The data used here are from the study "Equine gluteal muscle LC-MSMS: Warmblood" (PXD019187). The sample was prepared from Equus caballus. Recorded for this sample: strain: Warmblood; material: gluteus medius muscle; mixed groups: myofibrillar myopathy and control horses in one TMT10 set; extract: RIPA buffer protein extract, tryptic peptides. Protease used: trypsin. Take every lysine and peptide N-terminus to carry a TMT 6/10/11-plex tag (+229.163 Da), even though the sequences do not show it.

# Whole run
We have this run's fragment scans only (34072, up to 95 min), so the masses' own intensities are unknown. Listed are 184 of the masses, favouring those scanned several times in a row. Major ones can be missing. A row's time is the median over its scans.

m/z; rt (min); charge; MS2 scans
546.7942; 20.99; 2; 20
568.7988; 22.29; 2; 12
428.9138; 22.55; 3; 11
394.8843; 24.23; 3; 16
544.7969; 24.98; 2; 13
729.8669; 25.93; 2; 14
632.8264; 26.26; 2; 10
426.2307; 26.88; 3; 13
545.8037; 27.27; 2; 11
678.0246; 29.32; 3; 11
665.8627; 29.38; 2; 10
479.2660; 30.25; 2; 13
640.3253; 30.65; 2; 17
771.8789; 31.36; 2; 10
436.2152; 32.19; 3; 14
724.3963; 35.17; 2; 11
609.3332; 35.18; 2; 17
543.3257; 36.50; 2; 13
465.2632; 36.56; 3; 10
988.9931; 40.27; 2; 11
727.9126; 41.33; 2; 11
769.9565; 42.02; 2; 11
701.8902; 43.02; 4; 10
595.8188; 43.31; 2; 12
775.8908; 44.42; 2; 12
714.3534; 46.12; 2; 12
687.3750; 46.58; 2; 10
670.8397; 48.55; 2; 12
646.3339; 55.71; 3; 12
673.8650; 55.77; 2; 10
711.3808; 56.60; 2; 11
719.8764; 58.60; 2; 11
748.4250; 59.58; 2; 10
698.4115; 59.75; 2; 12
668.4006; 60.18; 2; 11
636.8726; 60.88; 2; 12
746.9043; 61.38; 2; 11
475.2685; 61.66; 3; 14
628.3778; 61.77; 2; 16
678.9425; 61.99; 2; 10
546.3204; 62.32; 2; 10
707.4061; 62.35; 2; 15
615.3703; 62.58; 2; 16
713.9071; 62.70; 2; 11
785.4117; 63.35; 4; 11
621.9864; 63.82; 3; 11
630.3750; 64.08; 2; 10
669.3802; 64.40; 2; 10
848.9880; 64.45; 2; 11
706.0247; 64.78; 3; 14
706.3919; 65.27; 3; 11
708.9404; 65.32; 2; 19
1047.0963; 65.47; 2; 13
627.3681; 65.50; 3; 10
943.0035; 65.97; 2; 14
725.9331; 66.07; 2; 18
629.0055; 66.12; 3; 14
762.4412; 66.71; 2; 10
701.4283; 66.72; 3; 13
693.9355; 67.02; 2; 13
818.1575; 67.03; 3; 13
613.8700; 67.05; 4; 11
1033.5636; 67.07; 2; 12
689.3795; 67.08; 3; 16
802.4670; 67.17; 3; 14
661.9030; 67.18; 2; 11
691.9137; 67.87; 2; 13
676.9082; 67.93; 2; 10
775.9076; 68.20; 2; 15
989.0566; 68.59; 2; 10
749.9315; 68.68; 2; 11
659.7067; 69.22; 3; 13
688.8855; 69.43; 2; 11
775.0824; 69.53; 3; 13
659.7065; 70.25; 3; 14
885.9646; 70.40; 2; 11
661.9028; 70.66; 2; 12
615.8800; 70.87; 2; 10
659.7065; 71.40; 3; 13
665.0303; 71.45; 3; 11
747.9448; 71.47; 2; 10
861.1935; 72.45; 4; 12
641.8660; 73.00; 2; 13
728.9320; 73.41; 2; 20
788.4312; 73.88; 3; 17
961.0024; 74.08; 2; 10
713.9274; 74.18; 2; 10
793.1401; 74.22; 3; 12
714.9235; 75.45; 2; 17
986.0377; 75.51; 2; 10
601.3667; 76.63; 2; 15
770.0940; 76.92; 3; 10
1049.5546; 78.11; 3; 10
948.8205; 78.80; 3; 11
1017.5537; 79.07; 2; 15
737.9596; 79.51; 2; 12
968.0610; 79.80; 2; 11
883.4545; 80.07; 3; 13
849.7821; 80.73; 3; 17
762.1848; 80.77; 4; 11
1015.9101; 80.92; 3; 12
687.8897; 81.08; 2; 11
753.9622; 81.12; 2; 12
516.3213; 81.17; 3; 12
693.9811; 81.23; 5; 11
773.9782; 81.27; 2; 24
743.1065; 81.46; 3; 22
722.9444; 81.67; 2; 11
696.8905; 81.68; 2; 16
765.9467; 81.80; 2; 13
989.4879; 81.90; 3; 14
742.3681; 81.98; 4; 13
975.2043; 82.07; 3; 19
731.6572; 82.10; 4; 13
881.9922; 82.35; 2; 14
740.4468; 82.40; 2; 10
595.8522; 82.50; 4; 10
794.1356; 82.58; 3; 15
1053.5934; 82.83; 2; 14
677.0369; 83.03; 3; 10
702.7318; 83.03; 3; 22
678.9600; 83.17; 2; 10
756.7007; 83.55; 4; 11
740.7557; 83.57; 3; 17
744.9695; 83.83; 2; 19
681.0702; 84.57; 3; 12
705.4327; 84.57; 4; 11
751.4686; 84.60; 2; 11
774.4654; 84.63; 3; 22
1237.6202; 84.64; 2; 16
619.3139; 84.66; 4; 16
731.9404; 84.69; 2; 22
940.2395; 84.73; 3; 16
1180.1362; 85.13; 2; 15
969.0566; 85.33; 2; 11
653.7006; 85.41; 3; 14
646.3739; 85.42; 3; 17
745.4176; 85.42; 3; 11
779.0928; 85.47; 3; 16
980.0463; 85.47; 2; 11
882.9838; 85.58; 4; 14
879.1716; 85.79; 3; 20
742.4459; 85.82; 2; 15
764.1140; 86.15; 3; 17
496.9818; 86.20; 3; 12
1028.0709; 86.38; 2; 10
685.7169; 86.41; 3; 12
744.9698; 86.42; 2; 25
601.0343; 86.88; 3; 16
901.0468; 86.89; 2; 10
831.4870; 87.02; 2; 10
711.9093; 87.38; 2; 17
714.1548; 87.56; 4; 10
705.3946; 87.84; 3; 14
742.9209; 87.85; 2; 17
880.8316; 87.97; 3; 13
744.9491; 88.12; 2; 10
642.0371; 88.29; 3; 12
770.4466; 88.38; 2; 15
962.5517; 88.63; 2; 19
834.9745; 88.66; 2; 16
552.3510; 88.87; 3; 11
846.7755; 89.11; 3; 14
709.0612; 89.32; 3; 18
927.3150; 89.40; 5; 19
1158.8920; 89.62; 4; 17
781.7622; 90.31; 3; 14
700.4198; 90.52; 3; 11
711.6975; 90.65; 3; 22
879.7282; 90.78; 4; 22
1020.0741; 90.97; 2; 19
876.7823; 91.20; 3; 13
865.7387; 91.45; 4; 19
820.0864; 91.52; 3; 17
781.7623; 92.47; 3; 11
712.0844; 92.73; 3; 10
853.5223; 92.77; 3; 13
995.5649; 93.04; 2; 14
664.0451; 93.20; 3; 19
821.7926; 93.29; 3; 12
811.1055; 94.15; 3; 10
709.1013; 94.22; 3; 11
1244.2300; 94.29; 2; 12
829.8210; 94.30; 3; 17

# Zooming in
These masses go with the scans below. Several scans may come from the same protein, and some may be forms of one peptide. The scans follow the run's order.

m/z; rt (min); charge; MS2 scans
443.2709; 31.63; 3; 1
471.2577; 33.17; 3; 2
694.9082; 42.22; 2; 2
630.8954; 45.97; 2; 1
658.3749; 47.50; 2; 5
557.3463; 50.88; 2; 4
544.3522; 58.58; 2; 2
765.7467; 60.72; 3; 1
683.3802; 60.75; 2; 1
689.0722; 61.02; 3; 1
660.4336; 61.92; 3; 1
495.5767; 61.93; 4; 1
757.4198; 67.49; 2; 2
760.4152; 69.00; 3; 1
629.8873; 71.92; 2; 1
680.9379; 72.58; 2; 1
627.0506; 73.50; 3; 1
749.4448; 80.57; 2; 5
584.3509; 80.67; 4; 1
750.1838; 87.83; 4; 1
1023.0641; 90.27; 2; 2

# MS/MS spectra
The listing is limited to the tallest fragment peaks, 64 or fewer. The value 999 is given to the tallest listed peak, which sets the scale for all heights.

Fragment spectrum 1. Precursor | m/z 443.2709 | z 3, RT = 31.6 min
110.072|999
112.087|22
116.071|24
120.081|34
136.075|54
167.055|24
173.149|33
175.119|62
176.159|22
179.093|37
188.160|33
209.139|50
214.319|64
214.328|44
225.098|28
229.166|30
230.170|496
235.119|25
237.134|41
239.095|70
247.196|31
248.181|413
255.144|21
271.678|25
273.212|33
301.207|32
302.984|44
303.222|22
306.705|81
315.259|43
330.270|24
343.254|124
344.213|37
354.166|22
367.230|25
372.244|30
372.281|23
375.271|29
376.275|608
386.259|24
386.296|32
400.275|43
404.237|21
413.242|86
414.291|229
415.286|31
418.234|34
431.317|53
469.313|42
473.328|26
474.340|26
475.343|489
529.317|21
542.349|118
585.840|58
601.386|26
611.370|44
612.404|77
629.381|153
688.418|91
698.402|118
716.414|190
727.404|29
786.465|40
Sequence: LAQSSHVK
Est. probability: 0.99
Fragment annotation: {"110.072": "immonium H", "209.139": "internal HV-CO", "225.098": "internal SH", "230.170": "whole tag", "237.134": "internal HV", "306.705": "y3++", "315.259": "a1+", "343.254": "b1+", "376.275": "y1+", "386.296": "a2+", "414.291": "b2+", "418.234": "b6-H2O++", "475.343": "y2+", "542.349": "b3+", "601.386": "a4+", "611.370": "b4-H2O+", "612.404": "y3+", "629.381": "b4+", "688.418": "a5+", "698.402": "b5-H2O+", "716.414": "b5+", "786.465": "y5+"}

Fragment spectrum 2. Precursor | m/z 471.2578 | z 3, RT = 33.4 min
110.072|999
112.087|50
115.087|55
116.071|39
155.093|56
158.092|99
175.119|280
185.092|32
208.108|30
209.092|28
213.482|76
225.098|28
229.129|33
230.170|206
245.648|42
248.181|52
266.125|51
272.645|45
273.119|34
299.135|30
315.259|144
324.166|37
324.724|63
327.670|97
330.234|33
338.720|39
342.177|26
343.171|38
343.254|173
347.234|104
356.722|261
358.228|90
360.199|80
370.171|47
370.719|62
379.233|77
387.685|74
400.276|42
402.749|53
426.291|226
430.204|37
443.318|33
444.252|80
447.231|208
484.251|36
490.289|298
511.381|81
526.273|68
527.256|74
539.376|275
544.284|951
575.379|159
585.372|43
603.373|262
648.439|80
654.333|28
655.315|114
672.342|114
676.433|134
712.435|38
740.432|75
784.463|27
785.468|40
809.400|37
Sequence: IM(ox)IHQPSGGAR
Est. probability: 0.99
Fragment annotation: {"110.072": "immonium H", "112.087": "immonium R-NH3", "158.092": "y1-NH3+", "175.119": "y1+", "185.092": "internal PS", "229.129": "y2-NH3+", "230.170": "whole tag", "266.125": "internal HQ", "272.645": "y6++", "273.119": "internal SGGA", "299.135": "internal PSGG", "315.259": "a1+", "327.670": "y7-H2O++", "343.171": "y4-NH3+", "343.254": "b1+", "360.199": "y4+", "370.171": "internal QPSG", "370.719": "b4++", "426.291": "b2-CH4SO+", "430.204": "y5-NH3+", "447.231": "y5+", "490.289": "b2+", "526.273": "y6-H2O+", "527.256": "y6-NH3+", "539.376": "b3-CH4SO+", "544.284": "y6+", "575.379": "a3+", "603.373": "b3+", "654.333": "y7-H2O+", "655.315": "y7-NH3+", "672.342": "y7+", "676.433": "b4-CH4SO+", "712.435": "a4+", "740.432": "b4+", "809.400": "y8+"}

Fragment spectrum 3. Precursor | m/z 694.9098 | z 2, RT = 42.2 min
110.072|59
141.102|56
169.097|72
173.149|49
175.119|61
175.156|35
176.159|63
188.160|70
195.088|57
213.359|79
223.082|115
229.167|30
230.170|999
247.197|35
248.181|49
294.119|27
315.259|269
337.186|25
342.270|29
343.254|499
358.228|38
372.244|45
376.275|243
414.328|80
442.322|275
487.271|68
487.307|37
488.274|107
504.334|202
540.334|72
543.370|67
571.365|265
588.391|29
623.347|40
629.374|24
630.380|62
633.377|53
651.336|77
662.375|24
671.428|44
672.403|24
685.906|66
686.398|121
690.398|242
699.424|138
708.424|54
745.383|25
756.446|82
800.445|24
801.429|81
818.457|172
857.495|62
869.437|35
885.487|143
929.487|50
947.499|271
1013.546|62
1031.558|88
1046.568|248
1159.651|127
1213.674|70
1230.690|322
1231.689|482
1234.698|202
Sequence: LVEQGEQK
Est. probability: 0.99
Fragment annotation: {"230.170": "whole tag", "315.259": "a1+", "337.186": "y4-NH3++", "343.254": "b1+", "376.275": "y1+", "414.328": "a2+", "442.322": "b2+", "487.307": "y2-NH3+", "504.334": "y2+", "543.370": "a3+", "571.365": "b3+", "633.377": "y3+", "671.428": "a4+", "685.906": "prec-H2O++", "686.398": "prec-NH3++", "690.398": "y4+", "699.424": "b4+", "756.446": "b5+", "800.445": "y5-H2O+", "801.429": "y5-NH3+", "818.457": "y5+", "857.495": "a6+", "885.487": "b6+", "929.487": "y6-H2O+", "947.499": "y6+", "1013.546": "b7+", "1046.568": "y7+"}

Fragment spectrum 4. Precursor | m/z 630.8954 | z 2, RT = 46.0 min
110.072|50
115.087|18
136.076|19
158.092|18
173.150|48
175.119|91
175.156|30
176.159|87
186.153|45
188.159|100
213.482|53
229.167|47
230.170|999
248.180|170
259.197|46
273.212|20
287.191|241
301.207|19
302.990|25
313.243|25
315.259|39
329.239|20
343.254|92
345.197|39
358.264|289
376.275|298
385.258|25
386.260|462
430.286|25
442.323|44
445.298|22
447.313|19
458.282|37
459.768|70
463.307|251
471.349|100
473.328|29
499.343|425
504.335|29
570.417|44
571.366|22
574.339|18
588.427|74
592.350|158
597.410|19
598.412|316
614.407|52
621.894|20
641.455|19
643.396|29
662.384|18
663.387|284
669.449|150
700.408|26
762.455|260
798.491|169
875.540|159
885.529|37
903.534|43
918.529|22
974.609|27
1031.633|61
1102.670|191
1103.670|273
Sequence: GVIVAESK
Est. probability: 0.99
Fragment annotation: {"230.170": "whole tag", "259.197": "a1+", "287.191": "b1+", "358.264": "a2+", "376.275": "y1+", "386.260": "b2+", "445.298": "y2-H2O+", "463.307": "y2+", "471.349": "a3+", "499.343": "b3+", "570.417": "a4+", "574.339": "y3-H2O+", "592.350": "y3+", "598.412": "b4+", "621.894": "prec-H2O++", "641.455": "a5+", "663.387": "y4+", "669.449": "b5+", "762.455": "y5+", "798.491": "b6+", "875.540": "y6+", "885.529": "b7+", "974.609": "y7+"}

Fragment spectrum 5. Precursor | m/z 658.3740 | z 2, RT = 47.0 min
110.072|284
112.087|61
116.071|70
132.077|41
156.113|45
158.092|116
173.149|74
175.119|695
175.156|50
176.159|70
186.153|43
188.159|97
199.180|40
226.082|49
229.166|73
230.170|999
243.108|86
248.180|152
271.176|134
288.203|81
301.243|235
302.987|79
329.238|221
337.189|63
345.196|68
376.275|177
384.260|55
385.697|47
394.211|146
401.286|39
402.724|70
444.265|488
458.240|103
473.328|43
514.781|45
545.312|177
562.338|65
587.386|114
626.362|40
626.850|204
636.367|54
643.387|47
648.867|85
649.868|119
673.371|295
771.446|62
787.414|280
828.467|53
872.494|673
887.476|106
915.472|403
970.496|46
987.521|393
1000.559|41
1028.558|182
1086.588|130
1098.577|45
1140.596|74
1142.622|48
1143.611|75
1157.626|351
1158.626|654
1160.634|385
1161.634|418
Sequence: VDTQNQLLR
Est. probability: 0.99
Fragment annotation: {"112.087": "immonium R-NH3", "158.092": "y1-NH3+", "175.119": "y1+", "230.170": "whole tag", "243.108": "internal QN", "271.176": "y2-NH3+", "288.203": "y2+", "301.243": "a1+", "329.238": "b1+", "384.260": "y3-NH3+", "401.286": "y3+", "444.265": "b2+", "545.312": "b3+", "626.362": "y5-NH3+", "643.387": "y5+", "649.868": "prec-NH3++", "673.371": "b4+", "771.446": "y6+", "787.414": "b5+", "872.494": "y7+", "887.476": "a6+", "915.472": "b6+", "970.496": "y8-NH3+", "987.521": "y8+", "1000.559": "a7+", "1028.558": "b7+"}

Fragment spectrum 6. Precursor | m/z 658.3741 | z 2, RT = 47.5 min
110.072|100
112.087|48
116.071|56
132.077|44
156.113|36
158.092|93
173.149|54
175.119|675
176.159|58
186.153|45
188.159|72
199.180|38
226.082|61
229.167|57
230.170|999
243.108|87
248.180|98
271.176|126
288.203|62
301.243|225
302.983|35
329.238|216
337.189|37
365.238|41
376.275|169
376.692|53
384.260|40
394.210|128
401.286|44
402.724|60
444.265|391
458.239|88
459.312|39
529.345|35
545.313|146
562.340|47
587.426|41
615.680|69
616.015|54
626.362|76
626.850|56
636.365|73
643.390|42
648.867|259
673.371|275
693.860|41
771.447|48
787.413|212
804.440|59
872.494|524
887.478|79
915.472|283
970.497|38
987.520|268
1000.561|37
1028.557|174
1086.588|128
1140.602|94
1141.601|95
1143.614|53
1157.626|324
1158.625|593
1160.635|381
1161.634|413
The same precursor as scan 5. The peaks in common include scan 5's b7+, y1+, y2+, y3+, y5+, y6+, y7+ and y8+.
Sequence: VDTQNQLLR
Est. probability: 0.99
Fragment annotation: {"112.087": "immonium R-NH3", "158.092": "y1-NH3+", "175.119": "y1+", "230.170": "whole tag", "243.108": "internal QN", "271.176": "y2-NH3+", "288.203": "y2+", "301.243": "a1+", "329.238": "b1+", "384.260": "y3-NH3+", "401.286": "y3+", "444.265": "b2+", "529.345": "y4+", "545.313": "b3+", "626.362": "y5-NH3+", "643.390": "y5+", "673.371": "b4+", "771.447": "y6+", "787.413": "b5+", "872.494": "y7+", "887.478": "a6+", "915.472": "b6+", "970.497": "y8-NH3+", "987.520": "y8+", "1000.561": "a7+", "1028.557": "b7+"}

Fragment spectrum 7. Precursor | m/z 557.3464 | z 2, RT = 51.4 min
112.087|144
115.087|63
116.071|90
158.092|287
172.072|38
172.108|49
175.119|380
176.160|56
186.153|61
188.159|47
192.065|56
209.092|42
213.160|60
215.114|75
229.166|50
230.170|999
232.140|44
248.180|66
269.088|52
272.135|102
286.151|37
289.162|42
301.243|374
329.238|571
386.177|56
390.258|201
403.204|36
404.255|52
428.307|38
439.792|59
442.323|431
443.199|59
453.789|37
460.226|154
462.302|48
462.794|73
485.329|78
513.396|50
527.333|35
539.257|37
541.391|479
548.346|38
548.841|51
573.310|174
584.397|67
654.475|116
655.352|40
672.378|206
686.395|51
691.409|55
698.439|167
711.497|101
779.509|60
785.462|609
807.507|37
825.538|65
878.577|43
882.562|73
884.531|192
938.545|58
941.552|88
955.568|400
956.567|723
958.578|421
Sequence: VLVIGNGGR
Est. probability: 0.99
Fragment annotation: {"112.087": "immonium R-NH3", "158.092": "y1-NH3+", "172.072": "internal GN", "175.119": "y1+", "213.160": "internal LV", "215.114": "y2-NH3+", "230.170": "whole tag", "232.140": "y2+", "272.135": "y3-NH3+", "289.162": "y3+", "301.243": "a1+", "329.238": "b1+", "386.177": "y4-NH3+", "403.204": "y4+", "442.323": "b2+", "443.199": "y5-NH3+", "460.226": "y5+", "513.396": "a3+", "541.391": "b3+", "548.346": "prec-H2O++", "548.841": "prec-NH3++", "573.310": "y6+", "654.475": "b4+", "655.352": "y7-NH3+", "672.378": "y7+", "711.497": "b5+", "785.462": "y8+", "825.538": "b6+", "882.562": "b7+"}
Likely co-fragmented peptide: VVGVNIAGR (2+, m/z 557.35): b2+ 428.307, b3+ 485.329, b4+ 584.397, y7+ 686.395, b5+ 698.439

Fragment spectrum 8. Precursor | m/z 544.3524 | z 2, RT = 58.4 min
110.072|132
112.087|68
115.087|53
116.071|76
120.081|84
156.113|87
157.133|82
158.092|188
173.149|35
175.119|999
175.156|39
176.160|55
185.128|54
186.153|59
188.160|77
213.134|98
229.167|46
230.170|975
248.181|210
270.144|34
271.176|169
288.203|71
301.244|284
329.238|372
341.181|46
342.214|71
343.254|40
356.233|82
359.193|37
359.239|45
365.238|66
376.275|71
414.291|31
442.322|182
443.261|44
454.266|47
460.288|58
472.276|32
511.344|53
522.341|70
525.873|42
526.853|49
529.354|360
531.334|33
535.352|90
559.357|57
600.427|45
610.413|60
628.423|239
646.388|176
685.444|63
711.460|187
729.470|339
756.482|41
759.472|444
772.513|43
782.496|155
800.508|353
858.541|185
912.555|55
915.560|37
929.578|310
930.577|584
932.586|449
Sequence: VLSVTAIR
Est. probability: 0.99
Fragment annotation: {"112.087": "immonium R-NH3", "157.133": "internal AI-CO", "158.092": "y1-NH3+", "175.119": "y1+", "185.128": "internal AI", "230.170": "whole tag", "271.176": "y2-NH3+", "288.203": "y2+", "301.244": "a1+", "329.238": "b1+", "342.214": "y3-NH3+", "359.193": "internal SVTA", "359.239": "y3+", "442.322": "b2+", "443.261": "y4-NH3+", "460.288": "y4+", "511.344": "b3-H2O+", "529.354": "b3+", "535.352": "prec-H2O++", "559.357": "y5+", "600.427": "a4+", "610.413": "b4-H2O+", "628.423": "b4+", "646.388": "y6+", "711.460": "b5-H2O+", "729.470": "b5+", "759.472": "y7+", "772.513": "a6+", "782.496": "b6-H2O+", "800.508": "b6+"}

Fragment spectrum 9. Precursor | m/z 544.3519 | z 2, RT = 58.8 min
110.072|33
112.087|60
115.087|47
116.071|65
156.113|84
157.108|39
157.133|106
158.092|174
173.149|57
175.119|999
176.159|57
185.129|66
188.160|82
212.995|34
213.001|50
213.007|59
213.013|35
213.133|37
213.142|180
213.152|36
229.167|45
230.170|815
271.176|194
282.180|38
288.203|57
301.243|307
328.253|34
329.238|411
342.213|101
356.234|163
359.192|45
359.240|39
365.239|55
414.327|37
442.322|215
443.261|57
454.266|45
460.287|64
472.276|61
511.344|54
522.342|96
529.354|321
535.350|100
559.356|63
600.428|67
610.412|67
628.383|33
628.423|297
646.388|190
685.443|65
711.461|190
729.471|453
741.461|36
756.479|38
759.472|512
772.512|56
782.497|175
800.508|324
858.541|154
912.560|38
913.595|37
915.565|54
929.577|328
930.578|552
Same precursor as scan 8 and at about the same time. The peaks in common include scan 8's b6+, y1+, y2+, y3+, y4+, y5+, y6+ and y7+.
Sequence: VLSVTAIR
Est. probability: 0.99
Fragment annotation: {"112.087": "immonium R-NH3", "157.108": "y1-H2O+", "157.133": "internal AI-CO", "158.092": "y1-NH3+", "175.119": "y1+", "185.129": "internal AI", "230.170": "whole tag", "271.176": "y2-NH3+", "288.203": "y2+", "301.243": "a1+", "329.238": "b1+", "342.213": "y3-NH3+", "359.192": "internal SVTA", "359.240": "y3+", "414.327": "a2+", "442.322": "b2+", "443.261": "y4-NH3+", "460.287": "y4+", "511.344": "b3-H2O+", "529.354": "b3+", "535.350": "prec-H2O++", "559.356": "y5+", "600.428": "a4+", "610.412": "b4-H2O+", "628.383": "y6-H2O+", "628.423": "b4+", "646.388": "y6+", "711.461": "b5-H2O+", "729.471": "b5+", "741.461": "y7-H2O+", "759.472": "y7+", "772.512": "a6+", "782.497": "b6-H2O+", "800.508": "b6+", "913.595": "b7+"}

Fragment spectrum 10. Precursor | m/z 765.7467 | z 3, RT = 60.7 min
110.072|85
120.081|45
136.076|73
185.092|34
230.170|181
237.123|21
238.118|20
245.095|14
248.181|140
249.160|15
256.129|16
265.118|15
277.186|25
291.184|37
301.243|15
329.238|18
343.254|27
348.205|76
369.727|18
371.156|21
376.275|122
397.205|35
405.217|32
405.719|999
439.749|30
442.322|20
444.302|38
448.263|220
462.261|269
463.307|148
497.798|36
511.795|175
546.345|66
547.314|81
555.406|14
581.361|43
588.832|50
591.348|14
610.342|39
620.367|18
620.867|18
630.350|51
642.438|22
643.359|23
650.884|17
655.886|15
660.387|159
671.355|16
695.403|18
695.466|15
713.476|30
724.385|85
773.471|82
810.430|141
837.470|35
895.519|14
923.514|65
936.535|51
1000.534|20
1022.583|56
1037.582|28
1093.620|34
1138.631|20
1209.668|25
Sequence: LTHNDIVATTYLNM(ox)SK
Est. probability: 0.99
Fragment annotation: {"110.072": "immonium H", "136.076": "immonium Y", "230.170": "whole tag", "237.123": "internal TY-CO", "265.118": "internal TY", "291.184": "b3++", "343.254": "b1+", "348.205": "b4++", "376.275": "y1+", "397.205": "b5-NH3++", "405.719": "b5++", "444.302": "b2+", "462.261": "b6++", "463.307": "y2+", "511.795": "b7++", "546.345": "y3-CH4SO+", "547.314": "b8++", "581.361": "b3+", "588.832": "b9-H2O++", "610.342": "y3+", "660.387": "y4-CH4SO+", "695.403": "b4+", "724.385": "y4+", "773.471": "y5-CH4SO+", "810.430": "b5+", "837.470": "y5+", "895.519": "a6+", "923.514": "b6+", "936.535": "y6-CH4SO+", "1000.534": "y6+", "1022.583": "b7+", "1037.582": "y7-CH4SO+", "1093.620": "b8+", "1138.631": "y8-CH4SO+", "1209.668": "y9-CH4SO+"}

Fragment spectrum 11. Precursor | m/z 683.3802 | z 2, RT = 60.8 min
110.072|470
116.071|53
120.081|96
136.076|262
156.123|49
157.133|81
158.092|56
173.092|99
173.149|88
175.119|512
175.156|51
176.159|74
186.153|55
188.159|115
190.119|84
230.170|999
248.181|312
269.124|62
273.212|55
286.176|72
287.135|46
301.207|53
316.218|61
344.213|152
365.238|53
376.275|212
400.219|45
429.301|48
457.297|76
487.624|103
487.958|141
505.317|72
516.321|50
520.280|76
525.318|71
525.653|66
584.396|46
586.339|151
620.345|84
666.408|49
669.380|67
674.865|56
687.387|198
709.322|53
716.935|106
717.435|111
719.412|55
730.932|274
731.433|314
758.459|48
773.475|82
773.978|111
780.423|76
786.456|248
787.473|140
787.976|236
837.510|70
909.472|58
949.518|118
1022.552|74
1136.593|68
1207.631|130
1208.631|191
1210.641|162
Sequence: NLETVYLER
Est. probability: 0.99
Fragment annotation: {"136.076": "immonium Y", "158.092": "y1-NH3+", "175.119": "y1+", "230.170": "whole tag", "287.135": "y2-NH3+", "316.218": "a1+", "344.213": "b1+", "400.219": "y3-NH3+", "429.301": "a2+", "457.297": "b2+", "586.339": "b3+", "669.380": "b4-H2O+", "674.865": "prec-NH3++", "687.387": "b4+", "758.459": "a5+", "780.423": "y6+", "786.456": "b5+", "909.472": "y7+", "949.518": "b6+", "1022.552": "y8+"}

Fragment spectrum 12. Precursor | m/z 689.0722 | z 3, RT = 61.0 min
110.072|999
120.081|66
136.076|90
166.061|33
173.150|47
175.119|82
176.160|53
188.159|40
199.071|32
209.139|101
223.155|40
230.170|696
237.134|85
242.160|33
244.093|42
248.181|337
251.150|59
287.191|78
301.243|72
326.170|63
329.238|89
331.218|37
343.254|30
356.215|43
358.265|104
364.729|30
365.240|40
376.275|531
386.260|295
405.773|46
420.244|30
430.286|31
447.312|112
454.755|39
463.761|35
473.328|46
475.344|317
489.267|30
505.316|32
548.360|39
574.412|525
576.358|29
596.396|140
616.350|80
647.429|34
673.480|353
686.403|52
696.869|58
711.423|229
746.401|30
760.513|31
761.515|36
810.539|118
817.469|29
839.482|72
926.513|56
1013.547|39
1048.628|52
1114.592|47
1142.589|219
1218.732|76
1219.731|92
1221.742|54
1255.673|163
Sequence: GVPLDQSSELHVVVK
Est. probability: 0.99
Fragment annotation: {"110.072": "immonium H", "209.139": "internal HV-CO", "223.155": "internal LH-CO", "230.170": "whole tag", "237.134": "internal HV", "244.093": "internal DQ", "251.150": "internal LH", "287.191": "b1+", "326.170": "internal PLD", "358.265": "a2+", "376.275": "y1+", "386.260": "b2+", "405.773": "y5++", "475.344": "y2+", "574.412": "y3+", "596.396": "b4+", "673.480": "y4+", "696.869": "b11++", "711.423": "b5+", "746.401": "b12++", "810.539": "y5+", "839.482": "b6+", "926.513": "b7+", "1013.547": "b8+", "1114.592": "a9+", "1142.589": "b9+", "1255.673": "b10+"}

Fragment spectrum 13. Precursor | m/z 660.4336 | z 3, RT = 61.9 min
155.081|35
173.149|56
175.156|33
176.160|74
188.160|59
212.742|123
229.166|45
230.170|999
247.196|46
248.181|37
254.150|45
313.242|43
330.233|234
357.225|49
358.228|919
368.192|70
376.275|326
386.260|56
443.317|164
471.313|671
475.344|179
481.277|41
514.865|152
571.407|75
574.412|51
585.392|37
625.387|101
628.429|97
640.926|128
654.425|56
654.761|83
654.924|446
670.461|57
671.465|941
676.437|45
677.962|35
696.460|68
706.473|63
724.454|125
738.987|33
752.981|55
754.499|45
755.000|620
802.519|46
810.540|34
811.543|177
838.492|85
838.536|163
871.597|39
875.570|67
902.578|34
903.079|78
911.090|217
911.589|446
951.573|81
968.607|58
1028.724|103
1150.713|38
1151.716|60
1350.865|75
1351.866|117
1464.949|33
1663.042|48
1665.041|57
Sequence: QLPGVNIKPVVK
Est. probability: 0.99
Fragment annotation: {"155.081": "internal PG", "230.170": "whole tag", "254.150": "internal PGV", "330.233": "a1+", "358.228": "b1+", "368.192": "internal PGVN", "376.275": "y1+", "443.317": "a2+", "471.313": "b2+", "475.344": "y2+", "481.277": "internal PGVNI", "514.865": "y5++", "571.407": "y6++", "574.412": "y3+", "585.392": "internal NIK", "625.387": "b4+", "628.429": "y7++", "654.761": "prec-NH3+++", "654.924": "b8++", "671.465": "y4+", "677.962": "y8++", "696.460": "a5+", "706.473": "y9++", "724.454": "b5+", "752.981": "b10++", "755.000": "y10++", "802.519": "b11++", "811.543": "y11++", "838.492": "b6+", "838.536": "internal PGVNIK", "1028.724": "y5+"}

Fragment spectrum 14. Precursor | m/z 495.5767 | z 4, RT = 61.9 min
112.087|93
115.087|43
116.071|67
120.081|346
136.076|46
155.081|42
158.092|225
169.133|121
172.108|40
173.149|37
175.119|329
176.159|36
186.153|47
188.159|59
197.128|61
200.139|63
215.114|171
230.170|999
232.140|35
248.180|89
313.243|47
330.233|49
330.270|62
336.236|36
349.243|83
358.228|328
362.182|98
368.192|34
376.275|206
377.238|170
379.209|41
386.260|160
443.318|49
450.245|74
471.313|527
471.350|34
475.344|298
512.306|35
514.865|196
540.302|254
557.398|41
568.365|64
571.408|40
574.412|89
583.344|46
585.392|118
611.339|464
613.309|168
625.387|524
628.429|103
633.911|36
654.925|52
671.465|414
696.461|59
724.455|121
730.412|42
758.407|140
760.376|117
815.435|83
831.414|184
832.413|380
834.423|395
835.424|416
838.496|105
The same neutral mass as scan 13, in a different charge state and at about the same time. Recurring here: scan 13's b8++, y1+, y2+, y3+, y4+, y5++, y6++ and y7++.
Sequence: QLPGVNIKPVVK
Est. probability: 0.99
Fragment annotation: {"230.170": "whole tag", "330.233": "a1+", "336.236": "y4++", "358.228": "b1+", "368.192": "internal PGVN", "376.275": "y1+", "443.318": "a2+", "471.313": "b2+", "475.344": "y2+", "514.865": "y5++", "568.365": "b3+", "571.408": "y6++", "574.412": "y3+", "585.392": "internal NIK", "625.387": "b4+", "628.429": "y7++", "654.925": "b8++", "671.465": "y4+", "696.461": "a5+", "724.455": "b5+", "838.496": "b6+"}

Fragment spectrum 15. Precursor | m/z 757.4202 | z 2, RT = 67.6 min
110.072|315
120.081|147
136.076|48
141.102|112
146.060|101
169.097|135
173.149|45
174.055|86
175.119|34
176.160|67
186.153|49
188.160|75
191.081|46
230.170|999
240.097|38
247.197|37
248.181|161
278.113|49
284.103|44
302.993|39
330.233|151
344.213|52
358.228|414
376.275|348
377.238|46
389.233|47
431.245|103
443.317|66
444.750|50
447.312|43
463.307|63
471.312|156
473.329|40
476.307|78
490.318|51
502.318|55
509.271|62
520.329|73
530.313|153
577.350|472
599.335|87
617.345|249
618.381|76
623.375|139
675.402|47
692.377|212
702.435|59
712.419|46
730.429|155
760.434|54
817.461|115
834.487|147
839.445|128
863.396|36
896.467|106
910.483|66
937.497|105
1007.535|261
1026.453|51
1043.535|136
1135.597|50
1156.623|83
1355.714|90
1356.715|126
Sequence: QIFGFDSNK
Est. probability: 0.99
Fragment annotation: {"120.081": "immonium F", "230.170": "whole tag", "330.233": "a1+", "358.228": "b1+", "376.275": "y1+", "443.317": "a2+", "471.312": "b2+", "490.318": "y2+", "577.350": "y3+", "618.381": "b3+", "675.402": "b4+", "692.377": "y4+", "839.445": "y5+", "896.467": "y6+", "937.497": "b6+", "1043.535": "y7+", "1156.623": "y8+"}

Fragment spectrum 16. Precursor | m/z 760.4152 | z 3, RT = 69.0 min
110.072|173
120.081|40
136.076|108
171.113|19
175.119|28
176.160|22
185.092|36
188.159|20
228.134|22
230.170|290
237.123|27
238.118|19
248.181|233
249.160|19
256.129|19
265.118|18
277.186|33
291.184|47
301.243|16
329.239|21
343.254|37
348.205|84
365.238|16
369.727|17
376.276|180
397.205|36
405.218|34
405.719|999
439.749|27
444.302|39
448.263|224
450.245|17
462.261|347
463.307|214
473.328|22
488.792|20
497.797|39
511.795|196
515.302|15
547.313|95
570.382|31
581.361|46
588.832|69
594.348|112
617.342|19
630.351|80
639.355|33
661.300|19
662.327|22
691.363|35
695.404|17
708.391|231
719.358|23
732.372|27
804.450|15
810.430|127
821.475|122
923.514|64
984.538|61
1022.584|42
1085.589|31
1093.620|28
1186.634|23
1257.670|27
Relative to scan 10, this peptide measures about 15.99 Da lighter. The peaks in common include that scan's b6+, b6++, b7+, b7++, b8+, b8++, y1+ and y2+. Shifted by that mass: that scan's y3+ to 594.348, y4+ to 708.391, y5+ to 821.475, y6+ to 984.538.
Sequence: LTHNDIVATTYLNMSK
Est. probability: 0.99
Fragment annotation: {"110.072": "immonium H", "136.076": "immonium Y", "171.113": "internal VA", "228.134": "internal LN", "230.170": "whole tag", "237.123": "internal TY-CO", "265.118": "internal TY", "291.184": "b3++", "343.254": "b1+", "348.205": "b4++", "376.276": "y1+", "397.205": "b5-NH3++", "405.719": "b5++", "444.302": "b2+", "462.261": "b6++", "463.307": "y2+", "511.795": "b7++", "547.313": "b8++", "581.361": "b3+", "588.832": "b9-H2O++", "594.348": "y3+", "639.355": "b10-H2O++", "691.363": "y4-NH3+", "695.404": "b4+", "708.391": "y4+", "804.450": "y5-NH3+", "810.430": "b5+", "821.475": "y5+", "923.514": "b6+", "984.538": "y6+", "1022.584": "b7+", "1085.589": "y7+", "1093.620": "b8+", "1186.634": "y8+", "1257.670": "y9+"}

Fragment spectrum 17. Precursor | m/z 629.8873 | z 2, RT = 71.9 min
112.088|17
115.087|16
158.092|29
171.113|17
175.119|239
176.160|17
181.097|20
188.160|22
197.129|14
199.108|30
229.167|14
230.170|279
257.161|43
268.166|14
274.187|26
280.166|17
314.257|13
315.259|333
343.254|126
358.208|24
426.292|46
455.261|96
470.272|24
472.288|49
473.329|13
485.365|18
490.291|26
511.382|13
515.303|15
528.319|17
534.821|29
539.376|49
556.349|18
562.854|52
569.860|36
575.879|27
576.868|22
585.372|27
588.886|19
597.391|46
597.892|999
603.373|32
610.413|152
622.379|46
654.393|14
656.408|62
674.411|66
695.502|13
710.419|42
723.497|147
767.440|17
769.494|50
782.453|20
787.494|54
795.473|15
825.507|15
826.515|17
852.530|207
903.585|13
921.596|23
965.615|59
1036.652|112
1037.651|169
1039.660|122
Sequence: IM(ox)LALPTVR
Est. probability: 0.99
Fragment annotation: {"112.088": "immonium R-NH3", "158.092": "y1-NH3+", "175.119": "y1+", "230.170": "whole tag", "257.161": "y2-NH3+", "274.187": "y2+", "315.259": "a1+", "343.254": "b1+", "358.208": "y3-NH3+", "426.292": "b2-CH4SO+", "455.261": "y4-NH3+", "472.288": "y4+", "490.291": "b2+", "539.376": "b3-CH4SO+", "585.372": "y5+", "597.892": "prec-CH4SO++", "603.373": "b3+", "610.413": "b4-CH4SO+", "656.408": "y6+", "674.411": "b4+", "723.497": "b5-CH4SO+", "769.494": "y7+", "787.494": "b5+", "852.530": "y8-CH4SO+", "921.596": "b7-CH4SO+"}

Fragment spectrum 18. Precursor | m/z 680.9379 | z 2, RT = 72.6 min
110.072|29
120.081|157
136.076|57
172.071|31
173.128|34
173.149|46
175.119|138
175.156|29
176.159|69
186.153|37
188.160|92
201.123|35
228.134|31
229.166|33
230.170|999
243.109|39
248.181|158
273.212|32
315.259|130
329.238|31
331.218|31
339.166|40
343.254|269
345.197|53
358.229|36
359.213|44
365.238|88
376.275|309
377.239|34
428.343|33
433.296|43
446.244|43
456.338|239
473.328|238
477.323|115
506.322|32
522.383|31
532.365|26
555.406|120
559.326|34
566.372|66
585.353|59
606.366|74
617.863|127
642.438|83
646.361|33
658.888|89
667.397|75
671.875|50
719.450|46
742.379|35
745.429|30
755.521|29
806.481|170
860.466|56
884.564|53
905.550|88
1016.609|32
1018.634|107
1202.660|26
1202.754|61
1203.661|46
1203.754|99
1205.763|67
Sequence: LLVSLETK
Est. probability: 0.99
Fragment annotation: {"230.170": "whole tag", "315.259": "a1+", "343.254": "b1+", "376.275": "y1+", "428.343": "a2+", "456.338": "b2+", "477.323": "y2+", "555.406": "b3+", "606.366": "y3+", "642.438": "b4+", "719.450": "y4+", "755.521": "b5+", "806.481": "y5+", "884.564": "b6+", "905.550": "y6+", "1018.634": "y7+"}

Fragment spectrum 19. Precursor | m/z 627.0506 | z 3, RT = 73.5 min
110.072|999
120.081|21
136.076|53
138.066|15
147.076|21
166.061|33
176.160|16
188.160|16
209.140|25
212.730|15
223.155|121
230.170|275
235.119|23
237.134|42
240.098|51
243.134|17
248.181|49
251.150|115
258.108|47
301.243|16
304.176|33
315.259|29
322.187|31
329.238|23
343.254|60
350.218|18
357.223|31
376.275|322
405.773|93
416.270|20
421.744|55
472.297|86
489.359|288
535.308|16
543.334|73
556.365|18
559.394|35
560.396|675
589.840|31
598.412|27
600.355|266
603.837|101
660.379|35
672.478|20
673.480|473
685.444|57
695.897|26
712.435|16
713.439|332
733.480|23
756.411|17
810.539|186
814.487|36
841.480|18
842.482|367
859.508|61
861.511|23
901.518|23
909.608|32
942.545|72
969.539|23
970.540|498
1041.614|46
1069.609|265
Sequence: LEAGLEQVHLALK
Est. probability: 0.99
Fragment annotation: {"110.072": "immonium H", "209.140": "internal VH-CO", "223.155": "internal HL-CO", "230.170": "whole tag", "237.134": "internal VH", "240.098": "internal EQ-H2O", "243.134": "internal LE", "251.150": "internal HL", "258.108": "internal EQ", "315.259": "a1+", "322.187": "internal HLA", "343.254": "b1+", "350.218": "internal VHL", "376.275": "y1+", "405.773": "y5++", "472.297": "b2+", "489.359": "y2+", "543.334": "b3+", "560.396": "y3+", "600.355": "b4+", "603.837": "b9++", "660.379": "b10++", "673.480": "y4+", "685.444": "a5+", "695.897": "b11++", "713.439": "b5+", "810.539": "y5+", "814.487": "a6+", "842.482": "b6+", "909.608": "y6+", "942.545": "a7+", "970.540": "b7+", "1041.614": "a8+", "1069.609": "b8+"}

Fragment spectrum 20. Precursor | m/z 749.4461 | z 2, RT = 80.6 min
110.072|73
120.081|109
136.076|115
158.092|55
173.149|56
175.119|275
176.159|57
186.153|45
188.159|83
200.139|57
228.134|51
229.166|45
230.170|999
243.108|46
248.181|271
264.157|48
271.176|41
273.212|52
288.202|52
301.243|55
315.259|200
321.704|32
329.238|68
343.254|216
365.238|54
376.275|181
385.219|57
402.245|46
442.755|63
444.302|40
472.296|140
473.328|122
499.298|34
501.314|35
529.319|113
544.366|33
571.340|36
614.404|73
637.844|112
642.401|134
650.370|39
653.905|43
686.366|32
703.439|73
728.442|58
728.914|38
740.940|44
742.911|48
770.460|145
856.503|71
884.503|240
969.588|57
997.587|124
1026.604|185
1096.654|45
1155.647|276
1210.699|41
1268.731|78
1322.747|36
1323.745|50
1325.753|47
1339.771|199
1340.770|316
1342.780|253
Sequence: IEGLQNLVNLR
Est. probability: 0.99
Fragment annotation: {"158.092": "y1-NH3+", "175.119": "y1+", "230.170": "whole tag", "271.176": "y2-NH3+", "288.202": "y2+", "315.259": "a1+", "343.254": "b1+", "385.219": "y3-NH3+", "402.245": "y3+", "444.302": "a2+", "472.296": "b2+", "501.314": "y4+", "529.319": "b3+", "614.404": "y5+", "642.401": "b4+", "728.442": "y6+", "740.940": "prec-NH3++", "770.460": "b5+", "856.503": "y7+", "884.503": "b6+", "969.588": "y8+", "997.587": "b7+", "1026.604": "y9+", "1096.654": "b8+", "1155.647": "y10+", "1210.699": "b9+"}

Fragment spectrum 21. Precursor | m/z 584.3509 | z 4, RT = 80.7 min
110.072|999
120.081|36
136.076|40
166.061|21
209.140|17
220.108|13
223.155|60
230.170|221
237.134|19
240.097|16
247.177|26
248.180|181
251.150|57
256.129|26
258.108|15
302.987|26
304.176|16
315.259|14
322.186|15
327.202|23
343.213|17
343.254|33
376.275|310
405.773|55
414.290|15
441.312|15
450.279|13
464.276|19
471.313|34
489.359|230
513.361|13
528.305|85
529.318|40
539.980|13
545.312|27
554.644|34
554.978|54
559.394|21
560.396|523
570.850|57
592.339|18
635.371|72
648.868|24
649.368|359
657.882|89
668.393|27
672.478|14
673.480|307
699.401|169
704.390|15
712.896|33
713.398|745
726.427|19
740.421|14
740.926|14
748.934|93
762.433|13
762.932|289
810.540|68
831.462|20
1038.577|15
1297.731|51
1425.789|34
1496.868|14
Relative to scan 19, the neutral mass is about 455.24 Da heavier. Recurring here: scan 19's b1+, y1+, y2+, y3+, y4+, y5+ and y5++. Shifted by that mass, divided by the ion's charge: that scan's b6+ to 1297.731 (b10+ here), b7+ to 1425.789 (b11+ here), b9++ to 831.462 (b13++ here).
Sequence: IADRLEAGLEQVHLALK
Est. probability: 0.99
Fragment annotation: {"110.072": "immonium H", "209.140": "internal VH-CO", "223.155": "internal HL-CO", "230.170": "whole tag", "237.134": "internal VH", "240.097": "internal EQ-H2O", "251.150": "internal HL", "258.108": "internal EQ", "315.259": "a1+", "322.186": "internal HLA", "343.213": "b4++", "343.254": "b1+", "376.275": "y1+", "405.773": "y5++", "414.290": "b2+", "464.276": "b6++", "489.359": "y2+", "528.305": "b8++", "529.318": "b3+", "554.644": "b13+++", "554.978": "b13+++ M+1", "560.396": "y3+", "592.339": "b14+++", "649.368": "b10++", "668.393": "b4-NH3+", "673.480": "y4+", "704.390": "b11-H2O++", "713.398": "b11++", "762.932": "b12++", "810.540": "y5+", "831.462": "b13++", "1038.577": "b8-NH3+", "1297.731": "b10+", "1425.789": "b11+"}

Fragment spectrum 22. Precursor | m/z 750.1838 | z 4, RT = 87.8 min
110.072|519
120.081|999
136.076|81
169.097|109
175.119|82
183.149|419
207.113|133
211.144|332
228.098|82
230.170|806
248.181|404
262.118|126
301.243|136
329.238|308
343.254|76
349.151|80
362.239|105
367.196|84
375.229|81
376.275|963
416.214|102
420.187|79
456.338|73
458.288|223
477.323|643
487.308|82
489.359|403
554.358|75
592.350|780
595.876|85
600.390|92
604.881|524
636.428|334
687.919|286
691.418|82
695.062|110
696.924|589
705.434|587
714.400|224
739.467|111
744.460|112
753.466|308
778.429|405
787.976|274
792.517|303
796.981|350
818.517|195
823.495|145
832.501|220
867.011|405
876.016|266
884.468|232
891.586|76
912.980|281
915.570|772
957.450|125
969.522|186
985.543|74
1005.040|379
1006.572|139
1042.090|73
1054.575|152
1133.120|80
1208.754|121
Sequence: VPLREVLATPSLSASFNAPLLDTK
Est. probability: 0.99
Fragment annotation: {"120.081": "immonium F", "169.097": "internal AP", "183.149": "internal PL-CO", "211.144": "internal PL", "230.170": "whole tag", "262.118": "internal FN", "301.243": "a1+", "329.238": "b1+", "349.151": "internal SFN", "376.275": "y1+", "420.187": "internal ASFN", "458.288": "y6++", "477.323": "y2+", "554.358": "b8++", "592.350": "y3+", "595.876": "b9-H2O++", "604.881": "b9++", "687.919": "b11-H2O++", "696.924": "b11++", "705.434": "y4+", "744.460": "b12-H2O++", "753.466": "b12++", "787.976": "b13-H2O++", "796.981": "b13++", "818.517": "y5+", "823.495": "b14-H2O++", "832.501": "b14++", "867.011": "b15-H2O++", "876.016": "b15++", "915.570": "y6+", "1006.572": "b17++", "1042.090": "b18++", "1208.754": "b9+"}

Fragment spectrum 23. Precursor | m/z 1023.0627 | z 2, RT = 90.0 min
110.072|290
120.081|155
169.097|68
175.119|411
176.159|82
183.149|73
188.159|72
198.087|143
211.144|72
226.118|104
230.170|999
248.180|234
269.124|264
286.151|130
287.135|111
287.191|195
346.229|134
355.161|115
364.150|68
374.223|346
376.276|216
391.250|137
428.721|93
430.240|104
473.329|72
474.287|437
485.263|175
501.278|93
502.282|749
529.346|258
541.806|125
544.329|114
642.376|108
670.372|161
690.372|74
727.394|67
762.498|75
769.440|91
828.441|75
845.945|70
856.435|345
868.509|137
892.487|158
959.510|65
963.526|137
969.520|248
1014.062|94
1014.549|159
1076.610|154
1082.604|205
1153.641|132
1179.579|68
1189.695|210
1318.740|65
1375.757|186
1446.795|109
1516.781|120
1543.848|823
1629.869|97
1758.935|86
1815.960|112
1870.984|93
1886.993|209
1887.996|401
Sequence: GSQPAGELLASFELIQR
Est. probability: 0.99
Fragment annotation: {"120.081": "immonium F", "169.097": "internal PA", "175.119": "y1+", "226.118": "internal QP", "230.170": "whole tag", "286.151": "y2-NH3+", "287.191": "b1+", "346.229": "a2+", "355.161": "internal PAGE", "364.150": "internal SFE", "374.223": "b2+", "474.287": "a3+", "502.282": "b3+", "529.346": "y4+", "642.376": "a5+", "670.372": "b5+", "727.394": "b6+", "828.441": "a7+", "856.435": "b7+", "892.487": "y7+", "963.526": "y8+", "969.520": "b8+", "1014.062": "prec-H2O++", "1014.549": "prec-NH3++", "1076.610": "y9+", "1082.604": "b9+", "1153.641": "b10+", "1189.695": "y10+", "1318.740": "y11+", "1375.757": "y12+", "1446.795": "y13+", "1516.781": "b13+", "1543.848": "y14+", "1629.869": "b14+", "1758.935": "y16+"}

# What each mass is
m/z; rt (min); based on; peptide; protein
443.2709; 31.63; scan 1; LAQSSHVK; GART
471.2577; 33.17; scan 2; IM(ox)IHQPSGGAR; CLPP
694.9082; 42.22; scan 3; LVEQGEQK; DYSF
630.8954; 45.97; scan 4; GVIVAESK; GART
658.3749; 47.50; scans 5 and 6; VDTQNQLLR; DYSF
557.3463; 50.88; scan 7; VLVIGNGGR; GART
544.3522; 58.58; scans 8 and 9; VLSVTAIR; GART
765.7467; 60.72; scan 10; LTHNDIVATTYLNM(ox)SK; DYSF
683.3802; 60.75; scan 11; NLETVYLER; PPP1R7
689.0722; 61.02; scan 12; GVPLDQSSELHVVVK; DYSF
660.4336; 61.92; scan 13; QLPGVNIKPVVK; DYSF
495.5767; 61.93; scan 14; QLPGVNIKPVVK; DYSF
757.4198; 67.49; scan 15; QIFGFDSNK; DYSF
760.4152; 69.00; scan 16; LTHNDIVATTYLNMSK; DYSF
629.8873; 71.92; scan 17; IM(ox)LALPTVR; PPP1R7
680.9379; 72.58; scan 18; LLVSLETK; DYSF
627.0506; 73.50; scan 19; LEAGLEQVHLALK; DYSF
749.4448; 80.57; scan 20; IEGLQNLVNLR; PPP1R7
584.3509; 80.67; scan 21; IADRLEAGLEQVHLALK; DYSF
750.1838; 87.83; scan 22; VPLREVLATPSLSASFNAPLLDTK; DYSF
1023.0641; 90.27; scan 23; GSQPAGELLASFELIQR; DYSF

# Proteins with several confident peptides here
- Scans 1, 4, 7, 8 and 9: 4 peptides of Trifunctional purine biosynthetic protein adenosine-3 (GART, F6UW37). These scans cover residues 5-13, 21-28, 157-164 and 386-393 of its 1018 residues.
- Scans 3, 5, 6, 10, 12, 13, 14, 15, 16, 18, 19, 21, 22 and 23: 11 peptides of Dysferlin (DYSF, A0A9L0R8C2). These scans cover residues 310-324, 340-363, 518-529, 691-699, 756-771, 843-858, 959-984 and 1550-1566 of its 2388 residues.
- Scans 11, 17 and 20: 3 peptides of Protein phosphatase 1 regulatory subunit 7 (PPP1R7, F7AYA6). These scans cover residues 245-255, 322-330 and 343-351 of its 401 residues.